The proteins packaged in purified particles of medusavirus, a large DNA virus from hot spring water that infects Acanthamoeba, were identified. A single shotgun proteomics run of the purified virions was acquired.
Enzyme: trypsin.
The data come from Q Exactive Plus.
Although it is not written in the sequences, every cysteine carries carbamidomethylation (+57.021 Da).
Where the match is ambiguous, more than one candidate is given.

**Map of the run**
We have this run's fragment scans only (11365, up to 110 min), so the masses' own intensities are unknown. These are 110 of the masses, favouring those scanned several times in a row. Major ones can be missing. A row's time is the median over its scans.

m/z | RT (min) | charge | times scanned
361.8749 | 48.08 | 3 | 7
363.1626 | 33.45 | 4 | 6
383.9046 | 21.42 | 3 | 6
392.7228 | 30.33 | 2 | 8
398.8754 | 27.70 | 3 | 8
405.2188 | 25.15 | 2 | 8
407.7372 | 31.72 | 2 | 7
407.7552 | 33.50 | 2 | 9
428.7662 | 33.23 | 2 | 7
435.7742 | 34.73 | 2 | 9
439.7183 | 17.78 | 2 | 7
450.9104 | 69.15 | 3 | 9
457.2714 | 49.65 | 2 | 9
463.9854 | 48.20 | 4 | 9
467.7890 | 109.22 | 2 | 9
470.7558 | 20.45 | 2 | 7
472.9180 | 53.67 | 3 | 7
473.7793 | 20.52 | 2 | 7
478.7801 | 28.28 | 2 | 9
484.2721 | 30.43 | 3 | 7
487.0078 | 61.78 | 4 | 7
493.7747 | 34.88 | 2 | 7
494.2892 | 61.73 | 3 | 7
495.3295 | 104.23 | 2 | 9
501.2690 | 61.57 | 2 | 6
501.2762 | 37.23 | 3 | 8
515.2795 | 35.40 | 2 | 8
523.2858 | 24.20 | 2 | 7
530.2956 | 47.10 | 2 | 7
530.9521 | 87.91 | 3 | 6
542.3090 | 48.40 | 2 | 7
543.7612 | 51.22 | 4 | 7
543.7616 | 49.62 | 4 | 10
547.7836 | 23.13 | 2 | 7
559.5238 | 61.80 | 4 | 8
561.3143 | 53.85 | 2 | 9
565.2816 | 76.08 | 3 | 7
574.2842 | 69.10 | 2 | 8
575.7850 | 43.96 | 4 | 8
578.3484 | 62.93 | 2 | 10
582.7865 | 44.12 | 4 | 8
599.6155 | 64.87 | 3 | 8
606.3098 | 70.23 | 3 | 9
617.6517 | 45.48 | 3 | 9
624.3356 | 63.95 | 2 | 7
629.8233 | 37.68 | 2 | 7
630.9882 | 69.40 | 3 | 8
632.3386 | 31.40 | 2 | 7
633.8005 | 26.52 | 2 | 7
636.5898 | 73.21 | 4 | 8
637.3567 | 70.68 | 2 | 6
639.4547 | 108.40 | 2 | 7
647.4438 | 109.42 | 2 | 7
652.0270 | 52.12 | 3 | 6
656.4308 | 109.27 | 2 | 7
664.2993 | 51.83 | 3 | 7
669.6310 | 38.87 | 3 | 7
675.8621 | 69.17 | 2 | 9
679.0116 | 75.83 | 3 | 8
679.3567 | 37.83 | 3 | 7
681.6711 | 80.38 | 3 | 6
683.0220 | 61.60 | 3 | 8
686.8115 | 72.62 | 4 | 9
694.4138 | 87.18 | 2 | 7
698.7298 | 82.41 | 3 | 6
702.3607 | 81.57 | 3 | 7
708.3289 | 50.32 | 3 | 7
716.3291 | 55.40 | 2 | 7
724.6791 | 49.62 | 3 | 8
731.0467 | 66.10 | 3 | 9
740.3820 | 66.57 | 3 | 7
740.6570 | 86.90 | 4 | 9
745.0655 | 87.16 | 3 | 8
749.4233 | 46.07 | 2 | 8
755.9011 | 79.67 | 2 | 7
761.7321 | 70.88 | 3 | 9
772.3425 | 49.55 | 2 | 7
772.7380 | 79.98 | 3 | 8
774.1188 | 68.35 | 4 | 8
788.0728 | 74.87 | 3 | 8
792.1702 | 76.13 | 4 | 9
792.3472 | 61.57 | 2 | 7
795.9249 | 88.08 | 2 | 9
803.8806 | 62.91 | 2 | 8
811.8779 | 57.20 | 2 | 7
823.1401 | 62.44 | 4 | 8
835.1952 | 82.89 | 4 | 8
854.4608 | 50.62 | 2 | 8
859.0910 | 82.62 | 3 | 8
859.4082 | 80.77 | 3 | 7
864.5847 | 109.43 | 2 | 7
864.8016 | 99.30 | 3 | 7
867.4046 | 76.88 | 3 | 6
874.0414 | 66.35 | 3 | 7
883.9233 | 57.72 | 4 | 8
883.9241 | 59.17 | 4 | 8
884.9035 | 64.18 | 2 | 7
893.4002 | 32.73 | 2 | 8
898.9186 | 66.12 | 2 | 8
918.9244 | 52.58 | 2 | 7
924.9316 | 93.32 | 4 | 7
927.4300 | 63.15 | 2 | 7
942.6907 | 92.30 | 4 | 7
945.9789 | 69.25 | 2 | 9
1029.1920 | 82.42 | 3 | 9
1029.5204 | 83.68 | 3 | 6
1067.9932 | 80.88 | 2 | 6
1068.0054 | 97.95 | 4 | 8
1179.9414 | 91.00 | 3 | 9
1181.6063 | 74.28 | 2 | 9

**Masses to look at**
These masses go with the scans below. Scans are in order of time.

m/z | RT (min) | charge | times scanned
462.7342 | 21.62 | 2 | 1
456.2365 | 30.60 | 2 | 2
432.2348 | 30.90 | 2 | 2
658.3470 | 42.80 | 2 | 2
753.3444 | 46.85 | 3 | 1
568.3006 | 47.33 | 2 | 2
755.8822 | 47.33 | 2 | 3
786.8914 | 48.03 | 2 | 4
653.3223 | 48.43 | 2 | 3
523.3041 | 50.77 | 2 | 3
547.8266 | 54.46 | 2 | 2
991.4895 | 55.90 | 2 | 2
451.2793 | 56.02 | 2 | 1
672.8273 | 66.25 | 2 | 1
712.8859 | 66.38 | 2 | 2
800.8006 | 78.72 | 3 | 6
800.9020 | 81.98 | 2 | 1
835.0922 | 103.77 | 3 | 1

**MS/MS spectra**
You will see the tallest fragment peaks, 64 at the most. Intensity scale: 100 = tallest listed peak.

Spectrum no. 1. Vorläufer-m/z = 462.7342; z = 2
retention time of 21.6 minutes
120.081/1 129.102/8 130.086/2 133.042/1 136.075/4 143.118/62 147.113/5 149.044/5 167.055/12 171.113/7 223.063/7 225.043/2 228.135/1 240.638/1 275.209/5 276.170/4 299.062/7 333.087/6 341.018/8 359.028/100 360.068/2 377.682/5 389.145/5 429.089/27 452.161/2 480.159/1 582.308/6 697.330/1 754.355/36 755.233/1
Likeliest peptide: GIGDCFKK
Assignment confidence: firm
Other contenders: n/a
Matched peaks:
120.081/1(Imm-F) 129.102/8(y1-H2O) 130.086/2(y1-NH3) 133.042/1(Imm-C(cam)) 136.075/4(unknown) 143.118/62(a2) 147.113/5(y1) 149.044/5(unknown) 167.055/12(unknown) 171.113/7(b2) 223.063/7(unknown) 225.043/2(unknown) 228.135/1(b3) 240.638/1(unknown) 275.209/5(y2) 276.170/4(unknown) 299.062/7(unknown) 333.087/6(int. GDC) 341.018/8(unknown) 359.028/100(unknown) 360.068/2(unknown) 377.682/5(y6^2+) 389.145/5(unknown) 429.089/27(unknown) 452.161/2(unknown) 480.159/1(int. GDCF) 582.308/6(y4) 697.330/1(y5) 754.355/36(y6) 755.233/1(unknown)

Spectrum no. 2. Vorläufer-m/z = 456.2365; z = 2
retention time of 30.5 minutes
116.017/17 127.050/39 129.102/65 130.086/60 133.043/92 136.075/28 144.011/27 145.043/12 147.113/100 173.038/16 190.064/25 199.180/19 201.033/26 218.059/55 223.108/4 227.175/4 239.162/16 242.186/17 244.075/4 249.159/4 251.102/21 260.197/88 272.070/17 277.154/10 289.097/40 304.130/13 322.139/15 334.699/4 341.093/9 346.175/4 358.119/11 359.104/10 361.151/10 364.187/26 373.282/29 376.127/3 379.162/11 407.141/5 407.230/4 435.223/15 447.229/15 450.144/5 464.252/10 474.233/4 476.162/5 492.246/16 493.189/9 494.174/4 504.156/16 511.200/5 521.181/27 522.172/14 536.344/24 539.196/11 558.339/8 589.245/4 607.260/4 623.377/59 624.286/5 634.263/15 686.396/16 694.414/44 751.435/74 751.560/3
Likeliest peptide: CGASYILK
Assignment confidence: firm
Other contenders: n/a
Matched peaks:
116.017/17(unknown) 127.050/39(unknown) 129.102/65(y1-H2O) 130.086/60(y1-NH3) 133.043/92(a1) 136.075/28(Imm-Y) 144.011/27(unknown) 145.043/12(unknown) 147.113/100(y1) 173.038/16(unknown) 190.064/25(a2) 199.180/19(int. IL-CO) 201.033/26(unknown) 218.059/55(b2) 223.108/4(int. SY-CO) 227.175/4(int. IL) 239.162/16(unknown) 242.186/17(y2-H2O) 244.075/4(unknown) 249.159/4(int. YI-CO) 251.102/21(int. SY) 260.197/88(y2) 272.070/17(unknown) 277.154/10(int. YI) 289.097/40(b3) 304.130/13(int. ASY-H2O) 322.139/15(int. ASY) 334.699/4(unknown) 341.093/9(unknown) 346.175/4(int. SYI-H2O) 358.119/11(b4-H2O) 359.104/10(unknown) 361.151/10(unknown) 364.187/26(int. SYI) 373.282/29(y3) 376.127/3(b4) 379.162/11(int. GASY) 407.141/5(unknown) 407.230/4(unknown) 435.223/15(int. ASYI) 447.229/15(p-H2O^2+) 450.144/5(unknown) 464.252/10(unknown) 474.233/4(unknown) 476.162/5(unknown) 492.246/16(unknown) 493.189/9(unknown) 494.174/4(unknown) 504.156/16(unknown) 511.200/5(a5) 521.181/27(b5-H2O) 522.172/14(unknown) 536.344/24(y4) 539.196/11(b5) 558.339/8(unknown) 589.245/4(unknown) 607.260/4(unknown) 623.377/59(y5) 624.286/5(unknown) 634.263/15(b6-H2O) 686.396/16(unknown) 694.414/44(y6) 751.435/74(y7) 751.560/3(unknown)

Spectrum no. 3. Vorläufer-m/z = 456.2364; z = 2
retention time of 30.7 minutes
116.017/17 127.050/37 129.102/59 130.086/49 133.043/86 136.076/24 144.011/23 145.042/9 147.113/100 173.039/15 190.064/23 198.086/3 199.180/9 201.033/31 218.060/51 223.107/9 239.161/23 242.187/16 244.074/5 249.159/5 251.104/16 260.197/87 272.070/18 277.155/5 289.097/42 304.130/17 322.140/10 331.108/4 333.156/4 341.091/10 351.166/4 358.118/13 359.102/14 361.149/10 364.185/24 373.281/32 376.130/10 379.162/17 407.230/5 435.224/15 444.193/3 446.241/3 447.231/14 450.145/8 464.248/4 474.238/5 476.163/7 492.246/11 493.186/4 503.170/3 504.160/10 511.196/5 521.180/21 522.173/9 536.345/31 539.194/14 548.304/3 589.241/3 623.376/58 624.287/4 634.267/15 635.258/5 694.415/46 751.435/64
Same precursor as scan 2 and at about the same time. Recurring here: that scan's b5, y1, y2, y3, y4, y5, y6 and y7.
Likeliest peptide: CGASYILK
Assignment confidence: firm
Other contenders: n/a
Matched peaks:
116.017/17(unknown) 127.050/37(unknown) 129.102/59(y1-H2O) 130.086/49(y1-NH3) 133.043/86(a1) 136.076/24(Imm-Y) 144.011/23(unknown) 145.042/9(unknown) 147.113/100(y1) 173.039/15(unknown) 190.064/23(a2) 198.086/3(unknown) 199.180/9(unknown) 201.033/31(unknown) 218.060/51(b2) 223.107/9(int. SY-CO) 239.161/23(unknown) 242.187/16(y2-H2O) 244.074/5(unknown) 249.159/5(int. YI-CO) 251.104/16(int. SY) 260.197/87(y2) 272.070/18(unknown) 277.155/5(int. YI) 289.097/42(b3) 304.130/17(int. ASY-H2O) 322.140/10(int. ASY) 331.108/4(unknown) 333.156/4(unknown) 341.091/10(unknown) 351.166/4(unknown) 358.118/13(b4-H2O) 359.102/14(unknown) 361.149/10(unknown) 364.185/24(int. SYI) 373.281/32(y3) 376.130/10(b4) 379.162/17(int. GASY) 407.230/5(unknown) 435.224/15(int. ASYI) 444.193/3(unknown) 446.241/3(unknown) 447.231/14(p-H2O^2+) 450.145/8(unknown) 464.248/4(unknown) 474.238/5(unknown) 476.163/7(unknown) 492.246/11(unknown) 493.186/4(unknown) 503.170/3(unknown) 504.160/10(unknown) 511.196/5(a5) 521.180/21(b5-H2O) 522.173/9(unknown) 536.345/31(y4) 539.194/14(b5) 548.304/3(unknown) 589.241/3(unknown) 623.376/58(y5) 624.287/4(unknown) 634.267/15(b6-H2O) 635.258/5(unknown) 694.415/46(y6) 751.435/64(y7)

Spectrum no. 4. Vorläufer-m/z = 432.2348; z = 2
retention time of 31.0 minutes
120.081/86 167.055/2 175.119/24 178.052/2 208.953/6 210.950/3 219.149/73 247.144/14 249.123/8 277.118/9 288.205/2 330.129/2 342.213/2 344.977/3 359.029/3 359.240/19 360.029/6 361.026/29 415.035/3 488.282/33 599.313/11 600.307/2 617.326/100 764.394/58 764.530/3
Likeliest peptide: VFEEAIR
Assignment confidence: firm
Other contenders: n/a
Matched peaks:
120.081/86(Imm-F) 167.055/2(unknown) 175.119/24(y1) 178.052/2(unknown) 208.953/6(unknown) 210.950/3(unknown) 219.149/73(a2) 247.144/14(b2) 249.123/8(int. FE-CO) 277.118/9(int. FE) 288.205/2(y2) 330.129/2(int. EEA) 342.213/2(y3-NH3) 344.977/3(unknown) 359.029/3(unknown) 359.240/19(y3) 360.029/6(unknown) 361.026/29(unknown) 415.035/3(unknown) 488.282/33(y4) 599.313/11(y5-H2O) 600.307/2(unknown) 617.326/100(y5) 764.394/58(y6) 764.530/3(unknown)

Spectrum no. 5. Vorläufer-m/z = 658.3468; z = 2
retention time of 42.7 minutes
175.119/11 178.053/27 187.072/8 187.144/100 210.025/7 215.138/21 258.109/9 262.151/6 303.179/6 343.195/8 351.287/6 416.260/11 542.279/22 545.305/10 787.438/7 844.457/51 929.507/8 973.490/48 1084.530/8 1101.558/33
Likeliest peptide: TLQEGELELQR
Assignment confidence: firm
Other contenders: n/a
Matched peaks:
175.119/11(y1) 178.053/27(unknown) 187.072/8(int. EG) 187.144/100(a2) 210.025/7(unknown) 215.138/21(b2) 258.109/9(int. QE) 262.151/6(unknown) 303.179/6(y2) 343.195/8(b3) 351.287/6(unknown) 416.260/11(y3) 542.279/22(y9-H2O^2+) 545.305/10(y4) 787.438/7(y6) 844.457/51(y7) 929.507/8(unknown) 973.490/48(y8) 1084.530/8(y9-NH3) 1101.558/33(y9)

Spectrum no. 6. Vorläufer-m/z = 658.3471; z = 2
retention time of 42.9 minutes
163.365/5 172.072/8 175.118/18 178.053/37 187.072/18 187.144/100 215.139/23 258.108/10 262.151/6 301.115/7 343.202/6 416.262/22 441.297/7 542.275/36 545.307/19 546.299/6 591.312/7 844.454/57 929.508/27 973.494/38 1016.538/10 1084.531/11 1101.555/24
Same precursor as scan 5 and at about the same time. The peaks in common include that scan's b2, b3, y1, y3, y4, y7, y8 and y9.
Likeliest peptide: TLQEGELELQR
Assignment confidence: firm
Other contenders: n/a
Matched peaks:
163.365/5(unknown) 172.072/8(unknown) 175.118/18(y1) 178.053/37(unknown) 187.072/18(int. EG) 187.144/100(a2) 215.139/23(b2) 258.108/10(int. QE) 262.151/6(unknown) 301.115/7(unknown) 343.202/6(b3) 416.262/22(y3) 441.297/7(unknown) 542.275/36(y9-H2O^2+) 545.307/19(y4) 546.299/6(unknown) 591.312/7(unknown) 844.454/57(y7) 929.508/27(unknown) 973.494/38(y8) 1016.538/10(unknown) 1084.531/11(y9-NH3) 1101.555/24(y9)

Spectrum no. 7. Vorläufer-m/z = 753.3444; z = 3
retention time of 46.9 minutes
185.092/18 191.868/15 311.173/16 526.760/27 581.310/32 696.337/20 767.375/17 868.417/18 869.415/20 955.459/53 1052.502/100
Likeliest peptide: VTQAGEFESDAAPSTADTAAYR
Assignment confidence: good
Other contenders: n/a
Matched peaks:
185.092/18(int. PS) 191.868/15(unknown) 311.173/16(b3-H2O) 526.760/27(y10^2+) 581.310/32(y5) 696.337/20(y6) 767.375/17(y7) 868.417/18(y8) 869.415/20(y8 iso1) 955.459/53(y9) 1052.502/100(y10)

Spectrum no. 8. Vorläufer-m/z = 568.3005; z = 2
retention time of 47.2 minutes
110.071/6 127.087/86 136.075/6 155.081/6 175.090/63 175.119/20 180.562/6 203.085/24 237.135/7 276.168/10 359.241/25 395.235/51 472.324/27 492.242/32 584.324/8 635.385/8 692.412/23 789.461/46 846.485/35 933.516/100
Likeliest peptide: AMSGPGYIALR
Assignment confidence: firm
Other contenders: n/a
Matched peaks:
110.071/6(unknown) 127.087/86(int. GP-CO) 136.075/6(Imm-Y) 155.081/6(int. GP) 175.090/63(a2) 175.119/20(y1) 180.562/6(unknown) 203.085/24(b2) 237.135/7(unknown) 276.168/10(unknown) 359.241/25(y3) 395.235/51(y7^2+) 472.324/27(y4) 492.242/32(unknown) 584.324/8(unknown) 635.385/8(y5) 692.412/23(y6) 789.461/46(y7) 846.485/35(y8) 933.516/100(y9)

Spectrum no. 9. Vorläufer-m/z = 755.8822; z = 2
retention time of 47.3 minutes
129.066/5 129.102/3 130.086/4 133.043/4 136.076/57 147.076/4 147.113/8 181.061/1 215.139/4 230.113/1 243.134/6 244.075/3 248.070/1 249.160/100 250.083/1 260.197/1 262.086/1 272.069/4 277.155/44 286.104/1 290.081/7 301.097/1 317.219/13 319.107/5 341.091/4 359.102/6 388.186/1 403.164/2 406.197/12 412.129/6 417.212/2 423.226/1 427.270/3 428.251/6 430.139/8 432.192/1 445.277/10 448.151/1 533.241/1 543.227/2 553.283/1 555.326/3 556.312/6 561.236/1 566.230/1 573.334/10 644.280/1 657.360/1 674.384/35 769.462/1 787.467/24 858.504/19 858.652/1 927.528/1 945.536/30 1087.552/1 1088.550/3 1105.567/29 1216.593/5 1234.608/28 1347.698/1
Likeliest peptide: YLECSALTQQGLK
Assignment confidence: firm
Other contenders: n/a
Matched peaks:
129.066/5(unknown) 129.102/3(y1-H2O) 130.086/4(y1-NH3) 133.043/4(Imm-C(cam)) 136.076/57(Imm-Y) 147.076/4(unknown) 147.113/8(y1) 181.061/1(unknown) 215.139/4(int. LT) 230.113/1(int. TQ) 243.134/6(int. LE) 244.075/3(unknown) 248.070/1(int. CS) 249.160/100(a2) 250.083/1(unknown) 260.197/1(y2) 262.086/1(int. EC-CO) 272.069/4(int. EC-H2O) 277.155/44(b2) 286.104/1(unknown) 290.081/7(int. EC) 301.097/1(int. CSA-H2O) 317.219/13(y3) 319.107/5(int. CSA) 341.091/4(unknown) 359.102/6(unknown) 388.186/1(b3-H2O) 403.164/2(int. LEC) 406.197/12(b3) 412.129/6(unknown) 417.212/2(unknown) 423.226/1(unknown) 427.270/3(y4-H2O) 428.251/6(y4-NH3) 430.139/8(unknown) 432.192/1(int. CSAL) 445.277/10(y4) 448.151/1(int. ECSA) 533.241/1(unknown) 543.227/2(unknown) 553.283/1(y10^2+) 555.326/3(unknown) 556.312/6(y5-NH3) 561.236/1(unknown) 566.230/1(b4) 573.334/10(y5) 644.280/1(unknown) 657.360/1(y6-NH3) 674.384/35(y6) 769.462/1(y7-H2O) 787.467/24(y7) 858.504/19(y8) 858.652/1(unknown) 927.528/1(y9-H2O) 945.536/30(y9) 1087.552/1(y10-H2O) 1088.550/3(y10-NH3) 1105.567/29(y10) 1216.593/5(y11-H2O) 1234.608/28(y11) 1347.698/1(y12)

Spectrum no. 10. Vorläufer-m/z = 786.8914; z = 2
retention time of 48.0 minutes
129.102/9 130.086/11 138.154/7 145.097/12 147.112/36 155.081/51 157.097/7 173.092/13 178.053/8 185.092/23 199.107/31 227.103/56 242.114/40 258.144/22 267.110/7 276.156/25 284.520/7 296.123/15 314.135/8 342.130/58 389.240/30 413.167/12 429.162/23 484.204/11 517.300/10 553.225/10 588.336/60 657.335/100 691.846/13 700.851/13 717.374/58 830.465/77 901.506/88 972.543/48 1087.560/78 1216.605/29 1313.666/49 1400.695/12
Likeliest peptide: ATSPEDAALEAQIEK
Assignment confidence: firm
Other contenders: n/a
Matched peaks:
129.102/9(y1-H2O) 130.086/11(y1-NH3) 138.154/7(unknown) 145.097/12(a2) 147.112/36(y1) 155.081/51(b2-H2O) 157.097/7(int. SP-CO) 173.092/13(b2) 178.053/8(unknown) 185.092/23(int. SP) 199.107/31(int. PE-CO) 227.103/56(int. PE) 242.114/40(b3-H2O) 258.144/22(y2-H2O) 267.110/7(unknown) 276.156/25(y2) 284.520/7(unknown) 296.123/15(int. SPE-H2O) 314.135/8(int. SPE) 342.130/58(int. PED) 389.240/30(y3) 413.167/12(int. PEDA) 429.162/23(int. SPED) 484.204/11(int. PEDAA) 517.300/10(y4) 553.225/10(unknown) 588.336/60(y5) 657.335/100(y12^2+) 691.846/13(y13-H2O^2+) 700.851/13(y13^2+) 717.374/58(y6) 830.465/77(y7) 901.506/88(y8) 972.543/48(y9) 1087.560/78(y10) 1216.605/29(y11) 1313.666/49(y12) 1400.695/12(y13)

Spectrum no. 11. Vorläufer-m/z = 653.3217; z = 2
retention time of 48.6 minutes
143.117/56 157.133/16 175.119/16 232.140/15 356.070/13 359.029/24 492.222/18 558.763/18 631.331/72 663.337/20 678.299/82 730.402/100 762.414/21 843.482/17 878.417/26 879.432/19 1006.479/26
Likeliest peptide: AVQQTVWEMGR isolated at M+1
Assignment confidence: good
Other contenders: CSNTIVGGGWVR (speculative)
Another sequence also explains some of the peaks.
Matched peaks under the best match:
143.117/56(a2) 157.133/16(unknown) 175.119/16(y1) 232.140/15(y2) 356.070/13(unknown) 359.029/24(unknown) 492.222/18(y4) 558.763/18(y9-H2O^2+) 631.331/72(unknown) 663.337/20(unknown) 678.299/82(y5) 730.402/100(unknown) 762.414/21(unknown) 843.482/17(unknown) 878.417/26(y7) 879.432/19(unknown) 1006.479/26(y8)

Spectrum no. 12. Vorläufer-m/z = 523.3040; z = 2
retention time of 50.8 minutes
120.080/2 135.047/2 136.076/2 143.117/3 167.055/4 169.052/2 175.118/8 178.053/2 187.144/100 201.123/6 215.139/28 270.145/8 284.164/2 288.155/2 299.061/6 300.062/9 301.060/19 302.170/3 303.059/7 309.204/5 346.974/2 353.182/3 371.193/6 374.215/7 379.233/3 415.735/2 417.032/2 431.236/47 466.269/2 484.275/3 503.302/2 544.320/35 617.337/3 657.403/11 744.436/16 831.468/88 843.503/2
Likeliest peptide: TLSSLLGGAAR
Assignment confidence: firm
Other contenders: n/a
Matched peaks:
120.080/2(unknown) 135.047/2(unknown) 136.076/2(unknown) 143.117/3(unknown) 167.055/4(unknown) 169.052/2(unknown) 175.118/8(y1) 178.053/2(unknown) 187.144/100(a2) 201.123/6(int. LS) 215.139/28(b2) 270.145/8(int. LSS-H2O) 284.164/2(b3-H2O) 288.155/2(int. LSS) 299.061/6(unknown) 300.062/9(unknown) 301.060/19(unknown) 302.170/3(b3) 303.059/7(unknown) 309.204/5(unknown) 346.974/2(unknown) 353.182/3(unknown) 371.193/6(b4-H2O) 374.215/7(y4) 379.233/3(unknown) 415.735/2(unknown) 417.032/2(unknown) 431.236/47(y5) 466.269/2(unknown) 484.275/3(b5-H2O) 503.302/2(unknown) 544.320/35(y6) 617.337/3(unknown) 657.403/11(y7) 744.436/16(y8) 831.468/88(y9) 843.503/2(unknown)

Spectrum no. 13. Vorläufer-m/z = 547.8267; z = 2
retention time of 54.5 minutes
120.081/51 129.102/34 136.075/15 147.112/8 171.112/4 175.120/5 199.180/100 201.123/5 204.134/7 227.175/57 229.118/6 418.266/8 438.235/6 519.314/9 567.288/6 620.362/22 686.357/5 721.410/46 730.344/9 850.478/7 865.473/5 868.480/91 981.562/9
Likeliest peptide: ILFTTTGLTK
Assignment confidence: firm
Other contenders: n/a
Matched peaks:
120.081/51(Imm-F) 129.102/34(y1-H2O) 136.075/15(unknown) 147.112/8(y1) 171.112/4(int. GL) 175.120/5(unknown) 199.180/100(a2) 201.123/5(unknown) 204.134/7(unknown) 227.175/57(b2) 229.118/6(unknown) 418.266/8(y4) 438.235/6(unknown) 519.314/9(y5) 567.288/6(unknown) 620.362/22(y6) 686.357/5(unknown) 721.410/46(y7) 730.344/9(unknown) 850.478/7(unknown) 865.473/5(unknown) 868.480/91(y8) 981.562/9(y9)

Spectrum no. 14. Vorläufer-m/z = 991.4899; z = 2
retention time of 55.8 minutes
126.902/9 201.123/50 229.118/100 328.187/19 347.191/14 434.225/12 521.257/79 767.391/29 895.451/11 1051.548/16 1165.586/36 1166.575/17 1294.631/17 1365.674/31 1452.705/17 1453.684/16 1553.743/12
Likeliest peptide: VEVTTSAENGVQFVSSAEK
Assignment confidence: firm
Other contenders: n/a
Matched peaks:
126.902/9(unknown) 201.123/50(a2) 229.118/100(b2) 328.187/19(b3) 347.191/14(y3) 434.225/12(y4) 521.257/79(y5) 767.391/29(y7) 895.451/11(y8) 1051.548/16(y10) 1165.586/36(y11) 1166.575/17(unknown) 1294.631/17(y12) 1365.674/31(y13) 1452.705/17(y14) 1453.684/16(unknown) 1553.743/12(y15)

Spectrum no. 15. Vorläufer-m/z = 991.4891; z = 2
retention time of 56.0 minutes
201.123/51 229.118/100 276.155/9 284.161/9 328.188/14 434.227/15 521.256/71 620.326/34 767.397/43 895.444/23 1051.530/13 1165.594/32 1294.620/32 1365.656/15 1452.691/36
Same precursor as scan 14 and at about the same time. Recurring here: that scan's y5, y7, y8, y10, y11, y12, y13 and y14.
Likeliest peptide: VEVTTSAENGVQFVSSAEK
Assignment confidence: firm
Other contenders: n/a
Matched peaks:
201.123/51(a2) 229.118/100(b2) 276.155/9(y2) 284.161/9(unknown) 328.188/14(b3) 434.227/15(y4) 521.256/71(y5) 620.326/34(y6) 767.397/43(y7) 895.444/23(y8) 1051.530/13(y10) 1165.594/32(y11) 1294.620/32(y12) 1365.656/15(y13) 1452.691/36(y14)

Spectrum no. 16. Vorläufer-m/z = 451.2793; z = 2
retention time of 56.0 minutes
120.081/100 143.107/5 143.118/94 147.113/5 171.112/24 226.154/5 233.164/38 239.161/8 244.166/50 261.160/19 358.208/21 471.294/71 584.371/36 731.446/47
Likeliest peptide: GLFIINPK
Assignment confidence: firm
Other contenders: n/a
Matched peaks:
120.081/100(Imm-F) 143.107/5(unknown) 143.118/94(a2) 147.113/5(y1) 171.112/24(b2) 226.154/5(y2-H2O) 233.164/38(int. LF-CO) 239.161/8(unknown) 244.166/50(y2) 261.160/19(int. LF) 358.208/21(y3) 471.294/71(y4) 584.371/36(y5) 731.446/47(y6)

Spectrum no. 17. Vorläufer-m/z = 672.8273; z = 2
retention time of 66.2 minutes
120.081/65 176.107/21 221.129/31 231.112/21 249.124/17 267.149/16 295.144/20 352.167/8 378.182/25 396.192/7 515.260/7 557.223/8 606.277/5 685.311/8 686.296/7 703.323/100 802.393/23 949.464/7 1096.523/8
Likeliest peptide: FTFFVPTENDK
Assignment confidence: firm
Other contenders: n/a
Matched peaks:
120.081/65(Imm-F) 176.107/21(unknown) 221.129/31(a2) 231.112/21(b2-H2O) 249.124/17(b2) 267.149/16(int. FF-CO) 295.144/20(int. FF) 352.167/8(y6^2+) 378.182/25(b3-H2O) 396.192/7(b3) 515.260/7(unknown) 557.223/8(int. PTEND) 606.277/5(y5) 685.311/8(y6-H2O) 686.296/7(y6-NH3) 703.323/100(y6) 802.393/23(y7) 949.464/7(y8) 1096.523/8(y9)

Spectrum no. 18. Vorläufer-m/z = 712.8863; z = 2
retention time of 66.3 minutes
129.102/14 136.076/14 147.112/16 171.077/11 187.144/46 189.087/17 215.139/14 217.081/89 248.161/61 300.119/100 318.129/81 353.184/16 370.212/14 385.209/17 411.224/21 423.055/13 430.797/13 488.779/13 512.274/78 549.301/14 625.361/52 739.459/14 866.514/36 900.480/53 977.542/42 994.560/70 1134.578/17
Likeliest peptide: TDTIQQLITYTK
Assignment confidence: firm
Other contenders: n/a
Matched peaks:
129.102/14(y1-H2O) 136.076/14(Imm-Y) 147.112/16(y1) 171.077/11(unknown) 187.144/46(int. TI-CO) 189.087/17(a2) 215.139/14(int. TI) 217.081/89(b2) 248.161/61(y2) 300.119/100(b3-H2O) 318.129/81(b3) 353.184/16(unknown) 370.212/14(int. IQQ) 385.209/17(unknown) 411.224/21(y3) 423.055/13(unknown) 430.797/13(unknown) 488.779/13(y8-H2O^2+) 512.274/78(y4) 549.301/14(unknown) 625.361/52(y5) 739.459/14(unknown) 866.514/36(y7) 900.480/53(unknown) 977.542/42(y8-NH3) 994.560/70(y8) 1134.578/17(unknown)

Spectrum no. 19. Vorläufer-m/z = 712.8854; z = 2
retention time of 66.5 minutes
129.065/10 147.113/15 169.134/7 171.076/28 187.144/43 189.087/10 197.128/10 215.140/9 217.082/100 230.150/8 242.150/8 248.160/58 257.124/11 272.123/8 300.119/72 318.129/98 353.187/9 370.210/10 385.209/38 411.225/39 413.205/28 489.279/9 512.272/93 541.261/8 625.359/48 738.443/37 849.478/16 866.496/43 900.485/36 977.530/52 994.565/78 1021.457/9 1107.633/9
The same precursor as scan 18 and at about the same time. Shared peaks include that scan's b3, y1, y2, y3, y4, y5, y7 and y8.
Likeliest peptide: TDTIQQLITYTK
Assignment confidence: firm
Other contenders: n/a
Matched peaks:
129.065/10(unknown) 147.113/15(y1) 169.134/7(unknown) 171.076/28(unknown) 187.144/43(int. TI-CO) 189.087/10(a2) 197.128/10(int. TI-H2O) 215.140/9(int. TI) 217.082/100(b2) 230.150/8(y2-H2O) 242.150/8(int. IQ) 248.160/58(y2) 257.124/11(int. QQ) 272.123/8(unknown) 300.119/72(b3-H2O) 318.129/98(b3) 353.187/9(unknown) 370.210/10(int. IQQ) 385.209/38(unknown) 411.225/39(y3) 413.205/28(b4-H2O) 489.279/9(unknown) 512.272/93(y4) 541.261/8(b5-H2O) 625.359/48(y5) 738.443/37(y6) 849.478/16(y7-NH3) 866.496/43(y7) 900.485/36(unknown) 977.530/52(y8-NH3) 994.565/78(y8) 1021.457/9(unknown) 1107.633/9(y9)

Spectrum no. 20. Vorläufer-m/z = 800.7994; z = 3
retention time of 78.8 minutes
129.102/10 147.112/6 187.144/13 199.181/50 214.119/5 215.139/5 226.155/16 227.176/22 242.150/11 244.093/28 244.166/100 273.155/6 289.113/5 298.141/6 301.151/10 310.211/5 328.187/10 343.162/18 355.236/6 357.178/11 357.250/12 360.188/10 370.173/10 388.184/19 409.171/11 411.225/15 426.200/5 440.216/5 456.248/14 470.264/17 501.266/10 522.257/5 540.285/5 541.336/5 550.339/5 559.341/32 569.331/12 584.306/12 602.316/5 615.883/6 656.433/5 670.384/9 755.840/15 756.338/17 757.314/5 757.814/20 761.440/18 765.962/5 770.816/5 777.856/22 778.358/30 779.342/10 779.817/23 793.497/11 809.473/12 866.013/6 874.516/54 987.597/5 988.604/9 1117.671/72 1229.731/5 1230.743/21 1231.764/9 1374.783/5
Likeliest peptide: LLQDVTISSGGVIPNIHSVLIPK
Assignment confidence: firm
Other contenders: n/a
Matched peaks:
129.102/10(y1-H2O) 147.112/6(y1) 187.144/13(int. TI-CO) 199.181/50(a2) 214.119/5(int. GGV) 215.139/5(int. TI) 226.155/16(y2-H2O) 227.176/22(b2) 242.150/11(int. LQ) 244.093/28(int. QD) 244.166/100(y2) 273.155/6(unknown) 289.113/5(int. SSGG) 298.141/6(unknown) 301.151/10(int. SGGV) 310.211/5(int. VIP) 328.187/10(unknown) 343.162/18(int. QDV) 355.236/6(b3) 357.178/11(int. LQD) 357.250/12(y3) 360.188/10(unknown) 370.173/10(unknown) 388.184/19(unknown) 409.171/11(unknown) 411.225/15(unknown) 426.200/5(unknown) 440.216/5(unknown) 456.248/14(int. LQDV) 470.264/17(b4) 501.266/10(unknown) 522.257/5(unknown) 540.285/5(unknown) 541.336/5(a5) 550.339/5(y10-H2O^2+) 559.341/32(y10^2+) 569.331/12(b5) 584.306/12(unknown) 602.316/5(unknown) 615.883/6(y11^2+) 656.433/5(y6) 670.384/9(b6) 755.840/15(unknown) 756.338/17(unknown) 757.314/5(unknown) 757.814/20(unknown) 761.440/18(unknown) 765.962/5(y15^2+) 770.816/5(unknown) 777.856/22(unknown) 778.358/30(unknown) 779.342/10(unknown) 779.817/23(unknown) 793.497/11(y7) 809.473/12(y16^2+) 866.013/6(y17^2+) 874.516/54(unknown) 987.597/5(unknown) 988.604/9(unknown) 1117.671/72(y10) 1229.731/5(unknown) 1230.743/21(y11) 1231.764/9(unknown) 1374.783/5(unknown)

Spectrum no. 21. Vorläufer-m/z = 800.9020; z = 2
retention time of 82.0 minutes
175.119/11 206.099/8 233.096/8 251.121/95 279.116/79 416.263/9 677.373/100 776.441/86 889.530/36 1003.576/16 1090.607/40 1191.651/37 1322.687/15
Likeliest peptide: MFMTSNLVGGFLQR
Assignment confidence: firm
Other contenders: n/a
Matched peaks:
175.119/11(y1) 206.099/8(unknown) 233.096/8(int. MT) 251.121/95(a2) 279.116/79(b2) 416.263/9(y3) 677.373/100(y6) 776.441/86(y7) 889.530/36(y8) 1003.576/16(y9) 1090.607/40(y10) 1191.651/37(y11) 1322.687/15(y12)

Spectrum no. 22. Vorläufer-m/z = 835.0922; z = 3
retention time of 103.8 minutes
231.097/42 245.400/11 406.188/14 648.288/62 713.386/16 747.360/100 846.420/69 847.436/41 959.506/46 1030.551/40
Likeliest peptide: TELQQINGFDDVLALVVNQCAR
Assignment confidence: good
Other contenders: n/a
Matched peaks:
231.097/42(b2) 245.400/11(unknown) 406.188/14(y3) 648.288/62(y5) 713.386/16(b6) 747.360/100(y6) 846.420/69(y7) 847.436/41(unknown) 959.506/46(y8) 1030.551/40(y9)

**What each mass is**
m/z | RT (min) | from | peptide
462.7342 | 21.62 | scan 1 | GIGDCFKK
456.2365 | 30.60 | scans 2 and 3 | CGASYILK
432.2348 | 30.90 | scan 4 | VFEEAIR
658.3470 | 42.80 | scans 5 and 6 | TLQEGELELQR
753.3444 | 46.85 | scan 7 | VTQAGEFESDAAPSTADTAAYR
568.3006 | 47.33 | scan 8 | AMSGPGYIALR
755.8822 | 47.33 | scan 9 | YLECSALTQQGLK
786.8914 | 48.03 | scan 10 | ATSPEDAALEAQIEK
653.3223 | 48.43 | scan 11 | AVQQTVWEMGR isolated at M+1
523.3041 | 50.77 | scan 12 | TLSSLLGGAAR
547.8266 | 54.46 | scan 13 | ILFTTTGLTK
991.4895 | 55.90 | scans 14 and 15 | VEVTTSAENGVQFVSSAEK
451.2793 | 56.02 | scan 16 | GLFIINPK
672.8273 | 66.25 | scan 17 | FTFFVPTENDK
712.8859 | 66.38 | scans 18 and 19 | TDTIQQLITYTK
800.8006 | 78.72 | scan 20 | LLQDVTISSGGVIPNIHSVLIPK
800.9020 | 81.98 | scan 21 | MFMTSNLVGGFLQR
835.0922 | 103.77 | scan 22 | TELQQINGFDDVLALVVNQCAR